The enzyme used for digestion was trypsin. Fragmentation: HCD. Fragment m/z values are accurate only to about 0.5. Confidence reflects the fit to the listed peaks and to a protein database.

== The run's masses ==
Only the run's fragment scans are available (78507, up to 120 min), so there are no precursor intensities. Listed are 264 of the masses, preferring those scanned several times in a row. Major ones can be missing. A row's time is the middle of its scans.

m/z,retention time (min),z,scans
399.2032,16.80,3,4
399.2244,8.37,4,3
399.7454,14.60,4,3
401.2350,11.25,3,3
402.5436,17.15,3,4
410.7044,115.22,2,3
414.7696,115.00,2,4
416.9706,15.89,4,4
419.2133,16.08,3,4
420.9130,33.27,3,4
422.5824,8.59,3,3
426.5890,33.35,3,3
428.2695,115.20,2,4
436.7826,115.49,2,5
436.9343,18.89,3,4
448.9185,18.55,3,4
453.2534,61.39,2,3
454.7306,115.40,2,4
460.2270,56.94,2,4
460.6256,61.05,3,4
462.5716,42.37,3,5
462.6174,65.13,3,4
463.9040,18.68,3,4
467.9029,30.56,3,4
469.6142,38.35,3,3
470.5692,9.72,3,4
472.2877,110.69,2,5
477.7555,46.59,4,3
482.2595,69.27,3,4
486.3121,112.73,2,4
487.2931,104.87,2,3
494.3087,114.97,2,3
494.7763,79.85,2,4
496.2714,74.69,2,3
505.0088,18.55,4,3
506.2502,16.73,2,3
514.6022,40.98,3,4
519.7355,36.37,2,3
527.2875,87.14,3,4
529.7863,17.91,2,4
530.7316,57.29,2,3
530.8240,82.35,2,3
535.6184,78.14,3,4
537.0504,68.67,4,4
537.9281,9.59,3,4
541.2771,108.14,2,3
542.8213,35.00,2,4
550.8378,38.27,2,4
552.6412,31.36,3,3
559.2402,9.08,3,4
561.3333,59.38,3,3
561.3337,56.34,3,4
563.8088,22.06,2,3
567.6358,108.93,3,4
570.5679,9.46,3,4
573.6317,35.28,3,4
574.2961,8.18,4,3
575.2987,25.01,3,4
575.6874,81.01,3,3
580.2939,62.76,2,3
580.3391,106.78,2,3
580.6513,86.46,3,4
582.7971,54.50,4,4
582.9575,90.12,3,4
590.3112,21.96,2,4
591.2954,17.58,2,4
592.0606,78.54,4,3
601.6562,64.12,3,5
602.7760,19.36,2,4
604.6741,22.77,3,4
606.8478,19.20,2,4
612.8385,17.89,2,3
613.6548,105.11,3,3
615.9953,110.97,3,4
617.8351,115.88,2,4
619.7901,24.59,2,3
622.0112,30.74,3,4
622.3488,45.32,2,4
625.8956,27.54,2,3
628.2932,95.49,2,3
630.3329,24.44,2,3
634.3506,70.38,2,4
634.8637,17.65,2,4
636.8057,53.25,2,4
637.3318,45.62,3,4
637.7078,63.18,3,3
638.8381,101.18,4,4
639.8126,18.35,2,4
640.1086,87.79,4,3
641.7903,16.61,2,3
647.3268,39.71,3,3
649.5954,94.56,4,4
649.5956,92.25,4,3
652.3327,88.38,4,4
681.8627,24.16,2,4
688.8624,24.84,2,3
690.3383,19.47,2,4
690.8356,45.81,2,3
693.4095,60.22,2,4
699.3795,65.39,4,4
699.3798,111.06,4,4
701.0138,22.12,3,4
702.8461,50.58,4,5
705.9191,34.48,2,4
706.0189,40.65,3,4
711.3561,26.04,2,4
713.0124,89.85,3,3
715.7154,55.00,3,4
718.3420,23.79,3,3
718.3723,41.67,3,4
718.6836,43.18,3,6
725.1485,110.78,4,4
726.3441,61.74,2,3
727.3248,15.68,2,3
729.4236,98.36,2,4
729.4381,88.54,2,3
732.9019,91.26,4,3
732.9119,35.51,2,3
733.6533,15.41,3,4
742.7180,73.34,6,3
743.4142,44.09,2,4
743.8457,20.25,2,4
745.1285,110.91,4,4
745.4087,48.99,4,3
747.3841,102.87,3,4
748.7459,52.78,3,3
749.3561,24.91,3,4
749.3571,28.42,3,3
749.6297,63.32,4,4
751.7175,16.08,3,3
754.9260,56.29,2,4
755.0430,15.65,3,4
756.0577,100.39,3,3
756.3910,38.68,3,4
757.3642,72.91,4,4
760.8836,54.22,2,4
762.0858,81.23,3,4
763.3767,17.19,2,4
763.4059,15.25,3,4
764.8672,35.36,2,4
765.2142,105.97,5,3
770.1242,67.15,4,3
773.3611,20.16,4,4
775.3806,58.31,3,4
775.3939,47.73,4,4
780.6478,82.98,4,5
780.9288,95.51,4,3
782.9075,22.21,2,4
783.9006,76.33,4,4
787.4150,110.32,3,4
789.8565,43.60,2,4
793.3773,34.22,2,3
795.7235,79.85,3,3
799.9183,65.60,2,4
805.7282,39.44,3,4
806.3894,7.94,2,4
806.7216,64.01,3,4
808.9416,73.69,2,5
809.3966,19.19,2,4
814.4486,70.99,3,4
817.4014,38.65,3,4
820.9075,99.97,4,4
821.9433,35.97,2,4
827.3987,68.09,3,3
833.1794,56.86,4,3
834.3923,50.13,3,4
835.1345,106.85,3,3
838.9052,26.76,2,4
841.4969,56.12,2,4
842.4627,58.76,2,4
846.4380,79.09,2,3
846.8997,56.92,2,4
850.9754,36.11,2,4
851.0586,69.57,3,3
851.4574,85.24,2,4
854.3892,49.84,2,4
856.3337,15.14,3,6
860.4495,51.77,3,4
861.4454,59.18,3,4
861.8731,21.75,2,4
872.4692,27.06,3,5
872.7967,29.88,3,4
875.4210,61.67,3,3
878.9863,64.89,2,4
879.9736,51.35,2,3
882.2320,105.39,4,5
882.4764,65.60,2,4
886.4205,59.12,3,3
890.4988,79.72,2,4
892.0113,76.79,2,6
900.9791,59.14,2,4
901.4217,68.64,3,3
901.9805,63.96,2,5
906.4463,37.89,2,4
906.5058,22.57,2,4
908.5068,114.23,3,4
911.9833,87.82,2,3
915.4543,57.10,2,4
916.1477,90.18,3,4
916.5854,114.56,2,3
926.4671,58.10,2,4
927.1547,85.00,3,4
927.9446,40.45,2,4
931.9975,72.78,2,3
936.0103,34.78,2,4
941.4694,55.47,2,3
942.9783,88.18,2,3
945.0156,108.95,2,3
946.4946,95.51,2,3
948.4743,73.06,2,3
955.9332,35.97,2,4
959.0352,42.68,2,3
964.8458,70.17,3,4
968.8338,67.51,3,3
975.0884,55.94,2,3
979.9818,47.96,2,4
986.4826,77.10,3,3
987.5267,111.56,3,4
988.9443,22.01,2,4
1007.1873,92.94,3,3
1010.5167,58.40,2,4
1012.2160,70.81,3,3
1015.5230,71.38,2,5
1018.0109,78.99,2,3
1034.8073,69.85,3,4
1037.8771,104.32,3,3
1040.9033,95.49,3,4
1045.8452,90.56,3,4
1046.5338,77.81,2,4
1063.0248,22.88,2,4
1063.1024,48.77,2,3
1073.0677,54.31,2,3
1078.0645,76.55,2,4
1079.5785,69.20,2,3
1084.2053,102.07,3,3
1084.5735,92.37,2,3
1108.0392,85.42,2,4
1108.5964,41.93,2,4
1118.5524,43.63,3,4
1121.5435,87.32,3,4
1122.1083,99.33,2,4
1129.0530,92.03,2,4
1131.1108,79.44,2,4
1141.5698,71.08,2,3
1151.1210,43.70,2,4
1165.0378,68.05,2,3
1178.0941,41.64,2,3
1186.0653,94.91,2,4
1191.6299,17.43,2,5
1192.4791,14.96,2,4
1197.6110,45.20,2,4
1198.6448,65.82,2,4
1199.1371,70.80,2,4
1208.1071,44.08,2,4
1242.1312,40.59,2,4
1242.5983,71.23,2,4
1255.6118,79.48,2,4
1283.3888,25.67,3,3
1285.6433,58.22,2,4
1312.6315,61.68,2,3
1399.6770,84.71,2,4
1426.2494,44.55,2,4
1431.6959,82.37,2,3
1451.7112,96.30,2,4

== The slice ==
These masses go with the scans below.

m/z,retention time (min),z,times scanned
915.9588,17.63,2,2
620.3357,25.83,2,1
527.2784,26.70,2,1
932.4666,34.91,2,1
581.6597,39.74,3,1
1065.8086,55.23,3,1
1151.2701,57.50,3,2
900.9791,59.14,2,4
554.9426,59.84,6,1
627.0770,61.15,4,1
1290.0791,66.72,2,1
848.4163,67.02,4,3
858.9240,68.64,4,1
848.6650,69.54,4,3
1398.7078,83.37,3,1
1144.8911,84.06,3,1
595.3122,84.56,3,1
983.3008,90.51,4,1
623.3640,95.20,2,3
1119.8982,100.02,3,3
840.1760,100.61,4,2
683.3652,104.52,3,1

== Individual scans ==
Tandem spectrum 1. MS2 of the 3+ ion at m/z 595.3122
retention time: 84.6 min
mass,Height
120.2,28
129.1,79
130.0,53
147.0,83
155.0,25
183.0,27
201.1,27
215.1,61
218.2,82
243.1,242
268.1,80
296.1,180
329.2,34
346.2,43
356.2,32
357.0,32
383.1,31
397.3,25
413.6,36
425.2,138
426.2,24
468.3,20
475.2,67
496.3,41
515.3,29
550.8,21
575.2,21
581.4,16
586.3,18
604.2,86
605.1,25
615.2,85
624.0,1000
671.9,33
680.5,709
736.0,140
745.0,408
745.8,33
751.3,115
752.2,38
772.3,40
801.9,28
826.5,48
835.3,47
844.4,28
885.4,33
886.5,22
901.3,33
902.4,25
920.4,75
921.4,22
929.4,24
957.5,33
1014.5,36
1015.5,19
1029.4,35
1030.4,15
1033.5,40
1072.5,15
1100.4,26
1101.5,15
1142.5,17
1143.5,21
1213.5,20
Candidate sequences: {"[Gln->pyro-Glu]-QALELPRELFEEQAK": 0.99}
Assignments: 147.0 (y1) | 218.2 (y2) | 346.2 (y3) | 475.2 (y4) | 604.2 (y5) | 751.3 (y6) | 575.2 (y9++) | 624.0 (y10++) | 680.5 (y11++) | 745.0 (y12++) | 183.0 (b2) | 296.1 (b3) | 425.2 (b4) | 920.4 (b8) | 1033.5 (b9) | 129.1 (y1-H2O) | 201.1 (y2-NH3) | 329.2 (y3-NH3) | 736.0 (y12-H2O++) | 155.0 (a2) | 268.1 (a3) | 615.2 (y10-NH3++ or y10-H2O++) | 120.2 (immonium F) | 426.2 (b4 isotope) | 605.1 (y5 isotope) | 752.2 (y6 isotope) | 921.4 (b8 isotope)

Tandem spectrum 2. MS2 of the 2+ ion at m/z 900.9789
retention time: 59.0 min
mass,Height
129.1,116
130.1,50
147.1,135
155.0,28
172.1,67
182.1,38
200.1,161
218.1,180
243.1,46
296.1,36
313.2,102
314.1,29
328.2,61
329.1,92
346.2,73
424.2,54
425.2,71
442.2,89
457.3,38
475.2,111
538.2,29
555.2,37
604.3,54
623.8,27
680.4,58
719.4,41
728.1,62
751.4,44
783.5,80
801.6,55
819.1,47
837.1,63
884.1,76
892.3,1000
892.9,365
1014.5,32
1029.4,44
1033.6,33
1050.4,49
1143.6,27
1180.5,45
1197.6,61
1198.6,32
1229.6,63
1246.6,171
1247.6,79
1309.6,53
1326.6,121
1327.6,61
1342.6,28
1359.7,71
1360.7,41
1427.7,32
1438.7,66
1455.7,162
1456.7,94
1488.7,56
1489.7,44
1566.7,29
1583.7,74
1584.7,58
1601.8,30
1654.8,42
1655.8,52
Compared with scan 1, this peptide measures about 17.03 Da heavier. Shared peaks include that scan's y1, y2, y3, y4, y5, y6, y10++ and y11++. Moved by the same mass: scan 1's b2 to 200.1, b3 to 313.2, b4 to 442.2, b9 to 1050.4.
Candidate sequences: {"QALELPRELFEEQAK": 0.99}
Assignments: 147.1 (y1) | 218.1 (y2) | 346.2 (y3) | 475.2 (y4) | 604.3 (y5) | 751.4 (y6) | 1246.6 (y10) | 623.8 (y10++) | 1359.7 (y11) | 680.4 (y11++) | 1488.7 (y12) | 1601.8 (y13) | 801.6 (y13++) | 837.1 (y14++) | 200.1 (b2) | 313.2 (b3) | 442.2 (b4) | 555.2 (b5) | 1050.4 (b9) | 1197.6 (b10) | 1326.6 (b11) | 1455.7 (b12) | 1583.7 (b13) | 1654.8 (b14) | 129.1 (y1-H2O) | 328.2 (y3-H2O) | 329.1 (y3-NH3) | 457.3 (y4-H2O) | 1229.6 (y10-NH3) | 1342.6 (y11-NH3) | 1655.8 (y14-NH3) | 182.1 (b2-H2O) | 296.1 (b3-NH3) | 424.2 (b4-H2O) | 425.2 (b4-NH3) | 538.2 (b5-NH3) | 1033.6 (b9-NH3) | 1180.5 (b10-NH3) | 1309.6 (b11-NH3) | 1438.7 (b12-NH3) | 1566.7 (b13-NH3) | 783.5 (b13-H2O++) | 172.1 (a2) | 1427.7 (a12) | 892.3 (precursor-H2O++) | 892.9 (precursor-NH3++) | 1198.6 (b10 isotope) | 1247.6 (y10 isotope) | 1327.6 (b11 isotope) | 1360.7 (y11 isotope) | 1456.7 (b12 isotope) | 1489.7 (y12 isotope)

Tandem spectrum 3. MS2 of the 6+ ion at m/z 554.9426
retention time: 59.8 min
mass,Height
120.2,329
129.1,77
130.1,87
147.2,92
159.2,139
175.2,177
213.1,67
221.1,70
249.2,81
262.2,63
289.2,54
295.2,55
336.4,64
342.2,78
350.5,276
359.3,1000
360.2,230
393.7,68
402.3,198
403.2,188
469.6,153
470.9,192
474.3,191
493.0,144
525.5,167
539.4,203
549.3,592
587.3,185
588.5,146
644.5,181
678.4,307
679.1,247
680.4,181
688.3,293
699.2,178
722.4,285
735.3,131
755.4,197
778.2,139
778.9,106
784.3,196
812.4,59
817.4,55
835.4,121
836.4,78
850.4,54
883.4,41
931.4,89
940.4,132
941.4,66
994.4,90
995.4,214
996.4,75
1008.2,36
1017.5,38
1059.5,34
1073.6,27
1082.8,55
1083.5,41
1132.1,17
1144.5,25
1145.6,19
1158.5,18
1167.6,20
Candidate sequences: {"RFEEHLQHEAEERLQTMVSHFTIDPSR picked at isotope +2": 0.99}
Assignments: 175.2 (y1) | 262.2 (y2) | 359.3 (y3) | 474.3 (y4) | 587.3 (y5) | 688.3 (y6) | 835.4 (y7) | 699.2 (b5) | 350.5 (b5++) | 812.4 (b6) | 940.4 (b7) | 470.9 (b7++) | 539.4 (b8++) | 1017.5 (b16++) | 678.4 (b16+++) | 342.2 (y3-NH3) | 817.4 (y7-H2O) | 129.1 (a1) | 120.2 (immonium F) | 360.2 (y3 isotope) | 836.4 (y7 isotope) | 941.4 (b7 isotope)

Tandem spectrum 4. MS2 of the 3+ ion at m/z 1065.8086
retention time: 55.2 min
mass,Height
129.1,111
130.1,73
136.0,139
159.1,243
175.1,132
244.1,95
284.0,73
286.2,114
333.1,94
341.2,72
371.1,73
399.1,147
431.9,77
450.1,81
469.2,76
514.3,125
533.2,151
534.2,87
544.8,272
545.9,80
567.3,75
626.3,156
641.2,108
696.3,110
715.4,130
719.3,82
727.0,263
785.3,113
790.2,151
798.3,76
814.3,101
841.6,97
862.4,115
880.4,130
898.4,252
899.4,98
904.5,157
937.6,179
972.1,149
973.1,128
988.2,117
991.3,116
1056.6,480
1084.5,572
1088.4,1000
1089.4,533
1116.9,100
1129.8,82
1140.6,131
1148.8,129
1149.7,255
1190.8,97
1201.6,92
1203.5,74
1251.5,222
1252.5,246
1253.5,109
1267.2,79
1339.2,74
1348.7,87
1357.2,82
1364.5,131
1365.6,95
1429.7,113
Candidate sequences: {"GRGGAPAETTWPGEGAGGDGYYPSGGAWAEASR": 0.99}
Assignments: 175.1 (y1) | 333.1 (y3) | 533.2 (y5) | 719.3 (y6) | 790.2 (y7) | 904.5 (y9) | 991.3 (y10) | 1088.4 (y11) | 544.8 (y11++) | 1251.5 (y12) | 626.3 (y12++) | 1056.6 (y22++) | 1149.7 (y23++) | 399.1 (b5) | 567.3 (b7) | 284.0 (b7++) | 696.3 (b8) | 898.4 (b10) | 450.1 (b10++) | 1084.5 (b11) | 1203.5 (b26++) | 244.1 (y2-H2O) | 1140.6 (y23-H2O++) | 880.4 (b10-H2O) | 371.1 (a5) | 136.0 (immonium Y) | 159.1 (immonium W) | 899.4 (b10 isotope) | 1089.4 (y11 isotope)

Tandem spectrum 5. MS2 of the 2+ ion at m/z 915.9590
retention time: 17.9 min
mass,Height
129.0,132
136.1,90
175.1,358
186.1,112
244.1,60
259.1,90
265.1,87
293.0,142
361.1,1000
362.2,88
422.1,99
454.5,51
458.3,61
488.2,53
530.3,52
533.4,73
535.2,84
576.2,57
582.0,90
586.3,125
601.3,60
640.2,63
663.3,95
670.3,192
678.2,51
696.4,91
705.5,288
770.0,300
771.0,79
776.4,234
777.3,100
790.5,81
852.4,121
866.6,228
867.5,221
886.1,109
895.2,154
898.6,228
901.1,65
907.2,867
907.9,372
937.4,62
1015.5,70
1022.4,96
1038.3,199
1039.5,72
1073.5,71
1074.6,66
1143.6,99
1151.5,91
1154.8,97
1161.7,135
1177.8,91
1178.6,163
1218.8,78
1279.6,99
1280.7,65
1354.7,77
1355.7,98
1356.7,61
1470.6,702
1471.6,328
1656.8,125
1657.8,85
Candidate sequences: {"YEELQITAGRHGDSVR": 0.99}
Assignments: 175.1 (y1) | 361.1 (y3) | 533.4 (y5) | 670.3 (y6) | 705.5 (y13++) | 770.0 (y14++) | 293.0 (b2) | 422.1 (b3) | 535.2 (b4) | 663.3 (b5) | 776.4 (b6) | 1161.7 (b10) | 1355.7 (b12) | 1470.6 (b13) | 1656.8 (b15) | 458.3 (y4-H2O) | 937.4 (y9-NH3) | 1151.5 (y11-NH3) | 1279.6 (y12-NH3) | 696.4 (y13-H2O++) | 1143.6 (b10-H2O) | 265.1 (a2) | 907.2 (precursor-H2O++) | 907.9 (precursor-NH3++) | 362.2 (y3 isotope) | 777.3 (b6 isotope) | 1356.7 (b12 isotope) | 1471.6 (b13 isotope) | 1657.8 (b15 isotope)

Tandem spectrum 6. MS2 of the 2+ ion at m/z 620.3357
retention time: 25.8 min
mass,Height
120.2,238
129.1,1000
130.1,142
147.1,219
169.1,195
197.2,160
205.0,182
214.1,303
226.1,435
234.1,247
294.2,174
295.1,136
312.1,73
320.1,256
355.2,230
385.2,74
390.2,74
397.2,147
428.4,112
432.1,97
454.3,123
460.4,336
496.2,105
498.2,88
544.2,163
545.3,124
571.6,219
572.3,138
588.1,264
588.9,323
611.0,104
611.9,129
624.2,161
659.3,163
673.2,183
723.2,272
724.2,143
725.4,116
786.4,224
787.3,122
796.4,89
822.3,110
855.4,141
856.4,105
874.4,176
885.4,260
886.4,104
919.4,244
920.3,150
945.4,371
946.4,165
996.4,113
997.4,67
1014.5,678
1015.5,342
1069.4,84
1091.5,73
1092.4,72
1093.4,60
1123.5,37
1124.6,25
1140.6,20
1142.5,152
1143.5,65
Candidate sequences: {"PKEVIEFYSK": 0.99}
Assignments: 147.1 (y1) | 234.1 (y2) | 397.2 (y3) | 544.2 (y4) | 673.2 (y5) | 786.4 (y6) | 885.4 (y7) | 1014.5 (y8) | 1142.5 (y9) | 226.1 (b2) | 355.2 (b3) | 454.3 (b4) | 129.1 (y1-H2O) | 120.2 (immonium F) | 787.3 (y6 isotope) | 886.4 (y7 isotope) | 1015.5 (y8 isotope) | 1143.5 (y9 isotope)

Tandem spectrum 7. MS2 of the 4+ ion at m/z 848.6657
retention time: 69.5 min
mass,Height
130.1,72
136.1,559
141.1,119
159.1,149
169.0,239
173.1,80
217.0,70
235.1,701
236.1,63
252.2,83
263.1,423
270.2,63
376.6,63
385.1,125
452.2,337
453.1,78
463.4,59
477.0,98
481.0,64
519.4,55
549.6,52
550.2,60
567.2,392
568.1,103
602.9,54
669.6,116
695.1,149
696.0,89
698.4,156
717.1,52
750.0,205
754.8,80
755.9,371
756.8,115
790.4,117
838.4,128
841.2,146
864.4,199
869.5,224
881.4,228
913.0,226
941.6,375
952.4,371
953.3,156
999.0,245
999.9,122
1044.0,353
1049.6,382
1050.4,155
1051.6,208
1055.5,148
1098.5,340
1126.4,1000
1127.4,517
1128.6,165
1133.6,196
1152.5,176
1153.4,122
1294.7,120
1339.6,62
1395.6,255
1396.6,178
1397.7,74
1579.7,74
Candidate sequences: {"YVLTGRYDSAPATDGSGTALGWTVAWKN[Deamidated]NYR": 0.80, "YVLTGRYDSAPATDGSGTALGWTVAWKNN[Deamidated]YR": 0.10}
The doubt is over which residue is modified.
Assignments, assuming the first: 452.2 (y3) | 567.2 (y4) | 695.1 (y5) | 881.4 (y6) | 952.4 (y7) | 1051.6 (y8) | 1152.5 (y9) | 754.8 (y12++) | 1579.7 (y13) | 790.4 (y13++) | 869.5 (y15++) | 913.0 (y16++) | 941.6 (y17++) | 1049.6 (y19++) | 1133.6 (y21++) | 1044.0 (y29+++) | 263.1 (b2) | 1055.5 (b9) | 1126.4 (b10) | 1294.7 (b12) | 550.2 (y4-NH3) | 864.4 (y6-NH3) | 235.1 (a2) | 1098.5 (a10) | 698.4 (b13++ or y11++) | 755.9 (b14++ or y21+++) | 841.2 (y14++ or y24-H2O+++) | 999.0 (y18++ or b20++) | 1395.6 (y11 or b13) | 136.1 (immonium Y) | 159.1 (immonium W) | 453.1 (y3 isotope) | 568.1 (y4 isotope) | 953.3 (y7 isotope) | 1127.4 (b10 isotope) | 1153.4 (y9 isotope)

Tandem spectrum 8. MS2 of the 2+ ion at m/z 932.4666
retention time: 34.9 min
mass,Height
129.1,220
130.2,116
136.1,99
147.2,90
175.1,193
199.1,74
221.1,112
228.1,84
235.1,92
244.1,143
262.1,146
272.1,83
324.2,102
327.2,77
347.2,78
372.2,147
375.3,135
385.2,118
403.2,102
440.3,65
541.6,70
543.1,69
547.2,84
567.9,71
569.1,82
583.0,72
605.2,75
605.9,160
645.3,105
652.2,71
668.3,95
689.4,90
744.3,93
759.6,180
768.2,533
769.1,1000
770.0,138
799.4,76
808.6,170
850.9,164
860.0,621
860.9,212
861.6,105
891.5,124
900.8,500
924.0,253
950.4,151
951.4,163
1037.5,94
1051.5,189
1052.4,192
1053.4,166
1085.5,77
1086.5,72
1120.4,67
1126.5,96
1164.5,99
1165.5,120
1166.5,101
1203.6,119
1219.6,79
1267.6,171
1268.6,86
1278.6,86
Candidate sequences: {"TFGAEDSHKFVNGVLDK": 0.90}
Assignments: 147.2 (y1) | 262.1 (y2) | 375.3 (y3) | 645.3 (y6) | 744.3 (y7) | 891.5 (y8) | 808.6 (y15++) | 1120.4 (b10) | 1219.6 (b11) | 129.1 (y1-H2O) | 244.1 (y2-H2O) | 799.4 (y15-H2O++) | 221.1 (a2)

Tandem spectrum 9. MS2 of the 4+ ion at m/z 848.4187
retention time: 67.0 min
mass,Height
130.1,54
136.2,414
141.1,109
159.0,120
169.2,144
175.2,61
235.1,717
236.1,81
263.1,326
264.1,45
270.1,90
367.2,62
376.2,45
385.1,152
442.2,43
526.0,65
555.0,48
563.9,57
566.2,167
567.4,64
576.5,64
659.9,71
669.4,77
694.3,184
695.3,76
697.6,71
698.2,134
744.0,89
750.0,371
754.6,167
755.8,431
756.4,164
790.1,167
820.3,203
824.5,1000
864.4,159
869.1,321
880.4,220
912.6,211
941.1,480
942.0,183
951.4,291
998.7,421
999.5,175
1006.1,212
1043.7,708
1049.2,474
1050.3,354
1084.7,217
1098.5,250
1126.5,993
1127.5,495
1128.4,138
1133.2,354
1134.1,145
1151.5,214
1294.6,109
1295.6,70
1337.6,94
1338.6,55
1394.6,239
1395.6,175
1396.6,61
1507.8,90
Candidate sequences: {"YVLTGRYDSAPATDGSGTALGWTVAWKNNYR": 0.99}
Assignments: 175.2 (y1) | 566.2 (y4) | 694.3 (y5) | 880.4 (y6) | 951.4 (y7) | 1151.5 (y9) | 576.5 (y9++) | 1337.6 (y10) | 669.4 (y10++) | 1394.6 (y11) | 1507.8 (y12) | 754.6 (y12++) | 790.1 (y13++) | 869.1 (y15++) | 912.6 (y16++) | 941.1 (y17++) | 998.7 (y18++) | 1049.2 (y19++) | 1084.7 (y20++) | 1133.2 (y21++) | 1006.1 (y28+++) | 1043.7 (y29+++) | 263.1 (b2) | 376.2 (b3) | 1126.5 (b10) | 563.9 (b10++) | 1294.6 (b12) | 698.2 (b13++) | 235.1 (a2) | 1098.5 (a10) | 755.8 (b14++ or y21+++) | 136.2 (immonium Y) | 159.0 (immonium W) | 567.4 (y4 isotope) | 695.3 (y5 isotope) | 1127.5 (b10 isotope) | 1295.6 (b12 isotope) | 1338.6 (y10 isotope)

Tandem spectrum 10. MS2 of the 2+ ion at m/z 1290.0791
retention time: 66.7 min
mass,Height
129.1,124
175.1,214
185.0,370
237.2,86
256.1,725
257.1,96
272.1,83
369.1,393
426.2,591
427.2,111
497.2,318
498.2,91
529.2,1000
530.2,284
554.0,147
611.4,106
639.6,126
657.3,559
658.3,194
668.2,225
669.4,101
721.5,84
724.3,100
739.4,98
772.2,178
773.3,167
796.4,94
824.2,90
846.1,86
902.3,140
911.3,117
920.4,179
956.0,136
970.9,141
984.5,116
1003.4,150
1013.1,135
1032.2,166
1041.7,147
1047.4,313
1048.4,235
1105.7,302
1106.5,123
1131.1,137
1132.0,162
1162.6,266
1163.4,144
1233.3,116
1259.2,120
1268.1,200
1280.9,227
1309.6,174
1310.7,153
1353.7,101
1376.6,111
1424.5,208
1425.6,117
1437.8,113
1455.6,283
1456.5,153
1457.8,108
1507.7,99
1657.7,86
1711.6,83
Candidate sequences: {"[Carbamyl]-AAALGAGGGAGAGDDDFDQFDKPGAER": 0.65}
Assignments: 175.1 (y1) | 529.2 (y5) | 657.3 (y6) | 772.2 (y7) | 1047.4 (y9) | 1162.6 (y10) | 1309.6 (y11) | 1424.5 (y12) | 1711.6 (y15) | 920.4 (y17++) | 956.0 (y18++) | 984.5 (y19++) | 1013.1 (y20++) | 1105.7 (y23++) | 257.1 (b3) | 498.2 (b6) | 902.3 (y8-NH3) | 1280.9 (precursor-H2O++) | 530.2 (y5 isotope) | 658.3 (y6 isotope) | 1048.4 (y9 isotope) | 1163.4 (y10 isotope) | 1310.7 (y11 isotope) | 1425.6 (y12 isotope)

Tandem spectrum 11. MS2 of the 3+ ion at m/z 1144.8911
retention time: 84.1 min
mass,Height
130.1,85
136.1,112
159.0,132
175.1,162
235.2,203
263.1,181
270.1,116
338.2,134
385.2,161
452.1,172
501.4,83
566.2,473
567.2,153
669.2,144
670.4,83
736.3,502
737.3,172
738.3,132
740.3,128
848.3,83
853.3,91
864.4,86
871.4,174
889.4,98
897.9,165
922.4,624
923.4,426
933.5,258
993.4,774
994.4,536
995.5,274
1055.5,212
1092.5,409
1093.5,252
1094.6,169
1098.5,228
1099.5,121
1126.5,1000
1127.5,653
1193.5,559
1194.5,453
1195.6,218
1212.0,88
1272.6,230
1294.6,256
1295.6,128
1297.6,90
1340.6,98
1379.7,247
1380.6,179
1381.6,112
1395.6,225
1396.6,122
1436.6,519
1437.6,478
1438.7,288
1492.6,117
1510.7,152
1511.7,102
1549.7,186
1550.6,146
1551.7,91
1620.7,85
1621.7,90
Against scan 9, this peptide measures about 42.01 Da heavier. Recurring here: scan 9's b2, b10, b12, y1 and y4. Moved by the same mass: that scan's y5 to 736.3, y6 to 922.4, y7 to 993.4, y9 to 1193.5, y10 to 1379.7.
Candidate sequences: {"YVLTGRYDSAPATDGSGTALGWTVAWK[Acetyl]NNYR": 0.90}
Assignments: 175.1 (y1) | 338.2 (y2) | 452.1 (y3) | 566.2 (y4) | 736.3 (y5) | 922.4 (y6) | 993.4 (y7) | 1092.5 (y8) | 1193.5 (y9) | 1379.7 (y10) | 1436.6 (y11) | 1549.7 (y12) | 1620.7 (y13) | 263.1 (b2) | 853.3 (b7) | 1055.5 (b9) | 1126.5 (b10) | 1294.6 (b12) | 1395.6 (b13) | 1510.7 (b14) | 1492.6 (b14-H2O) | 897.9 (b18-H2O++) | 1098.5 (a10) | 933.5 (y16++ or b19-H2O++) | 1340.6 (b26-NH3++ or b26-H2O++) | 159.0 (immonium W) | 567.2 (y4 isotope) | 737.3 (y5 isotope) | 923.4 (y6 isotope) | 994.4 (y7 isotope) | 1093.5 (y8 isotope) | 1127.5 (b10 isotope) | 1194.5 (y9 isotope) | 1295.6 (b12 isotope) | 1380.6 (y10 isotope) | 1396.6 (b13 isotope) | 1437.6 (y11 isotope) | 1511.7 (b14 isotope) | 1550.6 (y12 isotope) | 1621.7 (y13 isotope)

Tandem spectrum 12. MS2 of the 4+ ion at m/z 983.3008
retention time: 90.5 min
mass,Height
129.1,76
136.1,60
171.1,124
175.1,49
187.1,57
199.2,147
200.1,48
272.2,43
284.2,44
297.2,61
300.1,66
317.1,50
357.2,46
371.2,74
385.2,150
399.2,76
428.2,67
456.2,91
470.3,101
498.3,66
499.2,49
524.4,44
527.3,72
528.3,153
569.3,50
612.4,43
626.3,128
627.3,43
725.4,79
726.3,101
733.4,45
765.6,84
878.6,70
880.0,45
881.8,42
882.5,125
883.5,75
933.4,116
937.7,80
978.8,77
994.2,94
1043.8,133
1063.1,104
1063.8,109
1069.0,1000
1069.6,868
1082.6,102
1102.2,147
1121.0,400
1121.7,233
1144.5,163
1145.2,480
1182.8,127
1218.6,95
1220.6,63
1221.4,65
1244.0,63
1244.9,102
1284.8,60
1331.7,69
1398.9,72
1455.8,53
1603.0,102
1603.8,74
Candidate sequences: {"VVADIAGVPAQINIAEVRKPELDAKLVADSITSQLER picked at isotope +1": 0.95}
Assignments: 175.1 (y1) | 733.4 (y6) | 933.4 (y8) | 1218.6 (y11) | 1331.7 (y12) | 880.0 (y16++) | 1284.8 (y23++) | 1603.0 (y29++) | 1069.0 (y29+++) | 1102.2 (y30+++) | 1121.0 (y31+++) | 199.2 (b2) | 385.2 (b4) | 498.3 (b5) | 569.3 (b6) | 626.3 (b7) | 725.4 (b8) | 937.7 (b27+++) | 399.2 (y3-H2O) | 527.3 (y4-H2O) | 528.3 (y4-NH3) | 171.1 (a2) | 357.2 (a4) | 470.3 (a5) | 627.3 (b7 isotope)

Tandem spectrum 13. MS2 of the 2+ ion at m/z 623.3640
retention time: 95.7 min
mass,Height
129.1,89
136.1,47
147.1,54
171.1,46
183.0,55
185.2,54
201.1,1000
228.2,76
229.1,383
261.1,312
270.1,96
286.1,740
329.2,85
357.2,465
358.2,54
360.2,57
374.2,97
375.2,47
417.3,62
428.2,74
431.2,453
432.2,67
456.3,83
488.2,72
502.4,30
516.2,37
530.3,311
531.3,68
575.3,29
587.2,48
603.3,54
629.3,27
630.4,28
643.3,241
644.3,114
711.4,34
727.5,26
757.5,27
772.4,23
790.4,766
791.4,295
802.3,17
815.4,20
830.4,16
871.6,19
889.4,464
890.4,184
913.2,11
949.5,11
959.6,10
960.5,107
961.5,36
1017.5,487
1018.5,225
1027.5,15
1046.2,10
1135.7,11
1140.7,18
Candidate sequences: {"DLGAVFLVGIGGK": 0.99}
Assignments: 147.1 (y1) | 261.1 (y3) | 374.2 (y4) | 431.2 (y5) | 530.3 (y6) | 643.3 (y7) | 790.4 (y8) | 889.4 (y9) | 960.5 (y10) | 1017.5 (y11) | 229.1 (b2) | 286.1 (b3) | 357.2 (b4) | 456.3 (b5) | 603.3 (b6) | 815.4 (b8) | 129.1 (y1-H2O) | 772.4 (y8-H2O) | 201.1 (a2) | 329.2 (a4) | 428.2 (a5) | 575.3 (a6) | 358.2 (b4 isotope) | 432.2 (y5 isotope) | 531.3 (y6 isotope) | 644.3 (y7 isotope) | 791.4 (y8 isotope) | 890.4 (y9 isotope) | 961.5 (y10 isotope) | 1018.5 (y11 isotope)

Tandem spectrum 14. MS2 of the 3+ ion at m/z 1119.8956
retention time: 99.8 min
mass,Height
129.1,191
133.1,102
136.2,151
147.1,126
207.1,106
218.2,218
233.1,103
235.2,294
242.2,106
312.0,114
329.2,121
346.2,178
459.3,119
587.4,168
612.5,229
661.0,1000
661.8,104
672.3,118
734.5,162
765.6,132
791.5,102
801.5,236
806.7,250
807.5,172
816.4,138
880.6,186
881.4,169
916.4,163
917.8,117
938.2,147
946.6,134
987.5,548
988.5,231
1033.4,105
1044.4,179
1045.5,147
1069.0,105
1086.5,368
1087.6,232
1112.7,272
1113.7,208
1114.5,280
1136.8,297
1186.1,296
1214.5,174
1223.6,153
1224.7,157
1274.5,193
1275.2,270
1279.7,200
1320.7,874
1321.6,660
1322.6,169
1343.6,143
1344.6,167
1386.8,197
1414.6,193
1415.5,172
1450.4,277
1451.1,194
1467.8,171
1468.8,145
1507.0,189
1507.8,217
Candidate sequences: {"LFDRYYGEVAEEGTFLFPHVADTLGALQAK": 0.99}
Assignments: 147.1 (y1) | 218.2 (y2) | 346.2 (y3) | 459.3 (y4) | 587.4 (y6) | 801.5 (y8) | 916.4 (y9) | 987.5 (y10) | 1086.5 (y11) | 1223.6 (y12) | 612.5 (y12++) | 1320.7 (y13) | 661.0 (y13++) | 1467.8 (y14) | 734.5 (y14++) | 1033.4 (y28+++) | 1044.4 (b8) | 1214.5 (b10) | 1343.6 (b11) | 765.6 (b13++) | 1136.8 (b19++) | 1186.1 (b20++) | 1414.6 (b25++) | 1450.4 (b26++) | 1507.0 (b27++) | 129.1 (y1-H2O) | 880.6 (b15-H2O++) | 233.1 (a2) | 672.3 (b11++ or y19+++) | 136.2 (immonium Y) | 988.5 (y10 isotope) | 1045.5 (b8 isotope) | 1087.6 (y11 isotope) | 1321.6 (y13 isotope) | 1468.8 (y14 isotope)

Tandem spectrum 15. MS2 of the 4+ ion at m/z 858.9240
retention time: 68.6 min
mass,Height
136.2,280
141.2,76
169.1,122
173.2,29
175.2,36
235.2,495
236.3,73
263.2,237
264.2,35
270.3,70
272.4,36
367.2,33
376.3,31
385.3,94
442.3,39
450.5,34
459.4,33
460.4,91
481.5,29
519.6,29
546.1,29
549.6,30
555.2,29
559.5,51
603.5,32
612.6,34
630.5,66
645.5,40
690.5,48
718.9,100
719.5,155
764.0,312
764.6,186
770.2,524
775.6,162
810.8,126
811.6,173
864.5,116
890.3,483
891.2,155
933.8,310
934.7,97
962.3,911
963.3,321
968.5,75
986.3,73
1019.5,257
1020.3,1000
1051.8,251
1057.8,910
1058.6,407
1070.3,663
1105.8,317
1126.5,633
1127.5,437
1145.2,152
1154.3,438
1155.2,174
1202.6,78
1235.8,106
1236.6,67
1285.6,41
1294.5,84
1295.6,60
Candidate sequences: unidentified

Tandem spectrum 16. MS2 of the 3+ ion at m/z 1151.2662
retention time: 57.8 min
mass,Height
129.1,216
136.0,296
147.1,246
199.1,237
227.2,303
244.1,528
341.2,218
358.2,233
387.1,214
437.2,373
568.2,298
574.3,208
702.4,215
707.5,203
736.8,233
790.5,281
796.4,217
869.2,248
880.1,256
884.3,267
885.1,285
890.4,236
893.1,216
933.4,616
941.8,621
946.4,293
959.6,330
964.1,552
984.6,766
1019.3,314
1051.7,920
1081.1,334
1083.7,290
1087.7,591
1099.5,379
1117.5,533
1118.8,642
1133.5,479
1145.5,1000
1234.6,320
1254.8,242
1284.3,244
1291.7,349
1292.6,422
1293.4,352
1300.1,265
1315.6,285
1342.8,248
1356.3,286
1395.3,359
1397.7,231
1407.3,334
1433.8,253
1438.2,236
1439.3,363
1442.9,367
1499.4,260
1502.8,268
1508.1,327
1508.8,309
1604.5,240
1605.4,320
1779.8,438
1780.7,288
Candidate sequences: unidentified

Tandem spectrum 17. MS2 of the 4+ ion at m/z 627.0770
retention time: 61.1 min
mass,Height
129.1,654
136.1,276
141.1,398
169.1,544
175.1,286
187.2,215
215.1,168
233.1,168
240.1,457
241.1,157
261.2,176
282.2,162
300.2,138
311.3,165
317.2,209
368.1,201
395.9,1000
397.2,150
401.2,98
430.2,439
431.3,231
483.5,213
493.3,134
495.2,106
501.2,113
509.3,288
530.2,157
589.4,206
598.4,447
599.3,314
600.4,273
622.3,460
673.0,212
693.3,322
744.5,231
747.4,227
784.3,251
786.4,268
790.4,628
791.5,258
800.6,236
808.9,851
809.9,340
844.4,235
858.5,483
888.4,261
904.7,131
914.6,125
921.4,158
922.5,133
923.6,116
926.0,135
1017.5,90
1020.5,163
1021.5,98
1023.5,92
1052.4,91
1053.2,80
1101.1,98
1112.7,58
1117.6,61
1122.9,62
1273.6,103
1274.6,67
Candidate sequences: {"KNTPGTMMILRDEEVPALFTNK": 0.90}
Assignments: 261.2 (y2) | 509.3 (y4) | 622.3 (y5) | 693.3 (y6) | 790.4 (y7) | 395.9 (y7++) | 888.4 (y15++) | 300.2 (b6++) | 744.5 (b13++) | 808.9 (b14++) | 858.5 (b15++) | 129.1 (y1-H2O) | 844.4 (b8-NH3) | 215.1 (a2) | 791.5 (y7 isotope)

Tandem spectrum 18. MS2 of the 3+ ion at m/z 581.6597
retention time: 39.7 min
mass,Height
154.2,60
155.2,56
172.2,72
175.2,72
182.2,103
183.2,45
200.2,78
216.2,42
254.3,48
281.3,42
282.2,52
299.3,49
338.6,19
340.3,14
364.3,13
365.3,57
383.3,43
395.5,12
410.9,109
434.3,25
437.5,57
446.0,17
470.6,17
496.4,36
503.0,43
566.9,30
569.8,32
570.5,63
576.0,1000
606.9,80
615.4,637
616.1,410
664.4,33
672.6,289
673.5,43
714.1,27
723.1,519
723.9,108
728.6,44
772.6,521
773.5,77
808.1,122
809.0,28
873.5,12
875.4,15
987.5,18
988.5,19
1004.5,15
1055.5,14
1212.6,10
Candidate sequences: no reliable match

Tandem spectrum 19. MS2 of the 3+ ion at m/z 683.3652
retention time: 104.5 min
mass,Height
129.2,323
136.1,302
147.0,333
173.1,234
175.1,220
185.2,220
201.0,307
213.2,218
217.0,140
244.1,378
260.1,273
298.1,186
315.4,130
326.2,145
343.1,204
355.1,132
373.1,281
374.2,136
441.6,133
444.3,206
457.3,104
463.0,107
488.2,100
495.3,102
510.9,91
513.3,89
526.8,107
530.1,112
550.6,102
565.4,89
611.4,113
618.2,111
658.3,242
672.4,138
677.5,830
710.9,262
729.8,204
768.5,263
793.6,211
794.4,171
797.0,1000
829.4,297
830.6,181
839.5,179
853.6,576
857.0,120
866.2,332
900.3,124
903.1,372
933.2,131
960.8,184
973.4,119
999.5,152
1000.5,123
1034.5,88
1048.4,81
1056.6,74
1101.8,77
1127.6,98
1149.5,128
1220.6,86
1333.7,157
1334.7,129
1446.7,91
Candidate sequences: {"QDVLGDLMSRNFIDAIIK": 0.99}
Assignments: 147.0 (y1) | 260.1 (y2) | 373.1 (y3) | 444.3 (y4) | 672.4 (y6) | 710.9 (y12++) | 768.5 (y13++) | 797.0 (y14++) | 853.6 (y15++) | 903.1 (y16++) | 960.8 (y17++) | 244.1 (b2) | 343.1 (b3) | 513.3 (b5) | 129.2 (y1-H2O) | 355.1 (y3-H2O) | 829.4 (b15-H2O++) | 677.5 (precursor-H2O+++)

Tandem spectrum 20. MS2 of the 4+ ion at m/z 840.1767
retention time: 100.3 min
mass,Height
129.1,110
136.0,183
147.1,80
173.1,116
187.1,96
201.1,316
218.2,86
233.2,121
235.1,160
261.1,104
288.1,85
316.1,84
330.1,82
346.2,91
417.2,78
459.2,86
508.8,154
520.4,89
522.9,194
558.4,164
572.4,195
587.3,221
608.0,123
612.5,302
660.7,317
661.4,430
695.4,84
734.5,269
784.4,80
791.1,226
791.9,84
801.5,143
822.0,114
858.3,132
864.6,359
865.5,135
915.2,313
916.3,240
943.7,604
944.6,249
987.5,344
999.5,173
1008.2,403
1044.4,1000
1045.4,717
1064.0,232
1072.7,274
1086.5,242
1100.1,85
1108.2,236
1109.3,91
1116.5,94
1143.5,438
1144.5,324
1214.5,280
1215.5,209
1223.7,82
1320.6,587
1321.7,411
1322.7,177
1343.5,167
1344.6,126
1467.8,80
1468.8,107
The same neutral mass as scan 14, in a different charge state. The peaks in common include scan 14's y8, y10, y11, y12, y12++, y13, y14 and y14++.
Candidate sequences: {"LFDRYYGEVAEEGTFLFPHVADTLGALQAK": 0.99}
Assignments: 147.1 (y1) | 218.2 (y2) | 346.2 (y3) | 459.2 (y4) | 587.3 (y6) | 801.5 (y8) | 987.5 (y10) | 1086.5 (y11) | 1223.7 (y12) | 612.5 (y12++) | 1320.6 (y13) | 1467.8 (y14) | 734.5 (y14++) | 864.6 (y16++) | 915.2 (y17++) | 943.7 (y18++) | 1008.2 (y19++) | 1072.7 (y20++) | 1108.2 (y21++) | 261.1 (b2) | 695.4 (b5) | 858.3 (b6) | 1044.4 (b8) | 522.9 (b8++) | 1143.5 (b9) | 572.4 (b9++) | 1214.5 (b10) | 608.0 (b10++) | 1343.5 (b11) | 129.1 (y1-H2O) | 201.1 (y2-NH3) | 784.4 (y8-NH3) | 791.1 (y15++ or b20+++) | 136.0 (immonium Y) | 1045.4 (b8 isotope) | 1144.5 (b9 isotope) | 1215.5 (b10 isotope) | 1321.7 (y13 isotope) | 1344.6 (b11 isotope)

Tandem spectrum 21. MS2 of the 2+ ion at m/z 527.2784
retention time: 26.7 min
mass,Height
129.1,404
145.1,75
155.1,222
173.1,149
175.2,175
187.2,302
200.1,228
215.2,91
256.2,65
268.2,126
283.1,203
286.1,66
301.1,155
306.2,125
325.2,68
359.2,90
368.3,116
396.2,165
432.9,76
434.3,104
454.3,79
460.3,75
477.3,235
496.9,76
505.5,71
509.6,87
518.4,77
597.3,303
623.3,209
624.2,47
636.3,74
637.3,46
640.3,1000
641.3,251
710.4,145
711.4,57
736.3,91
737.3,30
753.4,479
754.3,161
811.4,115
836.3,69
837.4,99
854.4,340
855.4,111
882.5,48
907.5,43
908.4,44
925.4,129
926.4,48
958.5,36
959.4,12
Candidate sequences: {"GAATLYK[Carbamyl]MR": 0.90}
Assignments: 175.2 (y1) | 306.2 (y2) | 477.3 (y3) | 640.3 (y4) | 753.4 (y5) | 854.4 (y6) | 925.4 (y7) | 129.1 (b2) | 200.1 (b3) | 301.1 (b4) | 460.3 (y3-NH3) | 623.3 (y4-NH3) | 736.3 (y5-NH3) | 837.4 (y6-NH3) | 907.5 (y7-H2O) | 908.4 (y7-NH3) | 454.3 (y7-H2O++) | 283.1 (b4-H2O) | 396.2 (b5-H2O) | 518.4 (precursor-H2O++) | 624.2 (y4-NH3 isotope) | 641.3 (y4 isotope) | 737.3 (y5-NH3 isotope) | 754.3 (y5 isotope) | 855.4 (y6 isotope) | 926.4 (y7 isotope)

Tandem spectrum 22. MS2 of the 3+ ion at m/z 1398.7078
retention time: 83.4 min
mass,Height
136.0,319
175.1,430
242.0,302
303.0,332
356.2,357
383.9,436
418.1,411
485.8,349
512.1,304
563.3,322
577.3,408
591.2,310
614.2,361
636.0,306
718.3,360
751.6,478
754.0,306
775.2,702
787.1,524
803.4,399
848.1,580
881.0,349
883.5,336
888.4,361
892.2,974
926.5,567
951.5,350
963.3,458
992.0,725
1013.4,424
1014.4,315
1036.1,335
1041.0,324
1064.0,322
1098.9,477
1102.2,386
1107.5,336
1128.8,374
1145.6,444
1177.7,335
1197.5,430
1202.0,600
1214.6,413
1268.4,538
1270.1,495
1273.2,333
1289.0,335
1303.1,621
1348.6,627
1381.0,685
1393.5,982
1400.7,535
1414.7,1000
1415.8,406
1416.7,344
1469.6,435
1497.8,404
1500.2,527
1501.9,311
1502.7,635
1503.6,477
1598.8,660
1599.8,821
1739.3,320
Candidate sequences: {"ADTSSQGALVFLSKDYEIENQNPLASPTNTLLGSAKEQR picked at isotope +1": 0.35, "ADTSSQGALVFLSKDYEIEN[Deamidated]QNPLASPTNTLLGSAKEQR": 0.05, "ADTSSQGALVFLSKDYEIENQN[Deamidated]PLASPTNTLLGSAKEQR": 0.05}
Assignments, assuming the first: 175.1 (y1) | 303.0 (y2) | 775.2 (y7) | 888.4 (y8) | 1414.7 (y13) | 1501.9 (y14) | 1013.4 (y19++) | 718.3 (y6 or b8) | 892.2 (y17++ or y24+++) | 1502.7 (y27++ or b15-H2O) | 136.0 (immonium Y) | 1415.8 (y13 isotope)

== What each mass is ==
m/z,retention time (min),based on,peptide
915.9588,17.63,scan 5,YEELQITAGRHGDSVR
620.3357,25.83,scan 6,PKEVIEFYSK
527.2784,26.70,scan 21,GAATLYK[Carbamyl]MR
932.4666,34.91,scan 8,TFGAEDSHKFVNGVLDK
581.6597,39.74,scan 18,not assigned
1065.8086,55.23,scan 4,GRGGAPAETTWPGEGAGGDGYYPSGGAWAEASR
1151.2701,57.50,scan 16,not assigned
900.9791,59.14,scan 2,QALELPRELFEEQAK
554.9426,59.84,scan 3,RFEEHLQHEAEERLQTMVSHFTIDPSR picked at isotope +2
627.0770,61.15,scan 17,KNTPGTMMILRDEEVPALFTNK
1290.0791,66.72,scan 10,[Carbamyl]-AAALGAGGGAGAGDDDFDQFDKPGAER (uncertain)
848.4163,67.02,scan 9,YVLTGRYDSAPATDGSGTALGWTVAWKNNYR
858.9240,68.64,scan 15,not assigned
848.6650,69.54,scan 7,YVLTGRYDSAPATDGSGTALGWTVAWKN[Deamidated]NYR (site uncertain)
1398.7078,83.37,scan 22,ADTSSQGALVFLSKDYEIENQNPLASPTNTLLGSAKEQR picked at isotope +1 (only a guess)
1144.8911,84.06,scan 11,YVLTGRYDSAPATDGSGTALGWTVAWK[Acetyl]NNYR
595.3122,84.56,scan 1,[Gln->pyro-Glu]-QALELPRELFEEQAK
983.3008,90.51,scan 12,VVADIAGVPAQINIAEVRKPELDAKLVADSITSQLER picked at isotope +1
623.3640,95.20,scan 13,DLGAVFLVGIGGK
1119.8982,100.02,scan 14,LFDRYYGEVAEEGTFLFPHVADTLGALQAK
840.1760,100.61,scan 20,LFDRYYGEVAEEGTFLFPHVADTLGALQAK
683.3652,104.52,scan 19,QDVLGDLMSRNFIDAIIK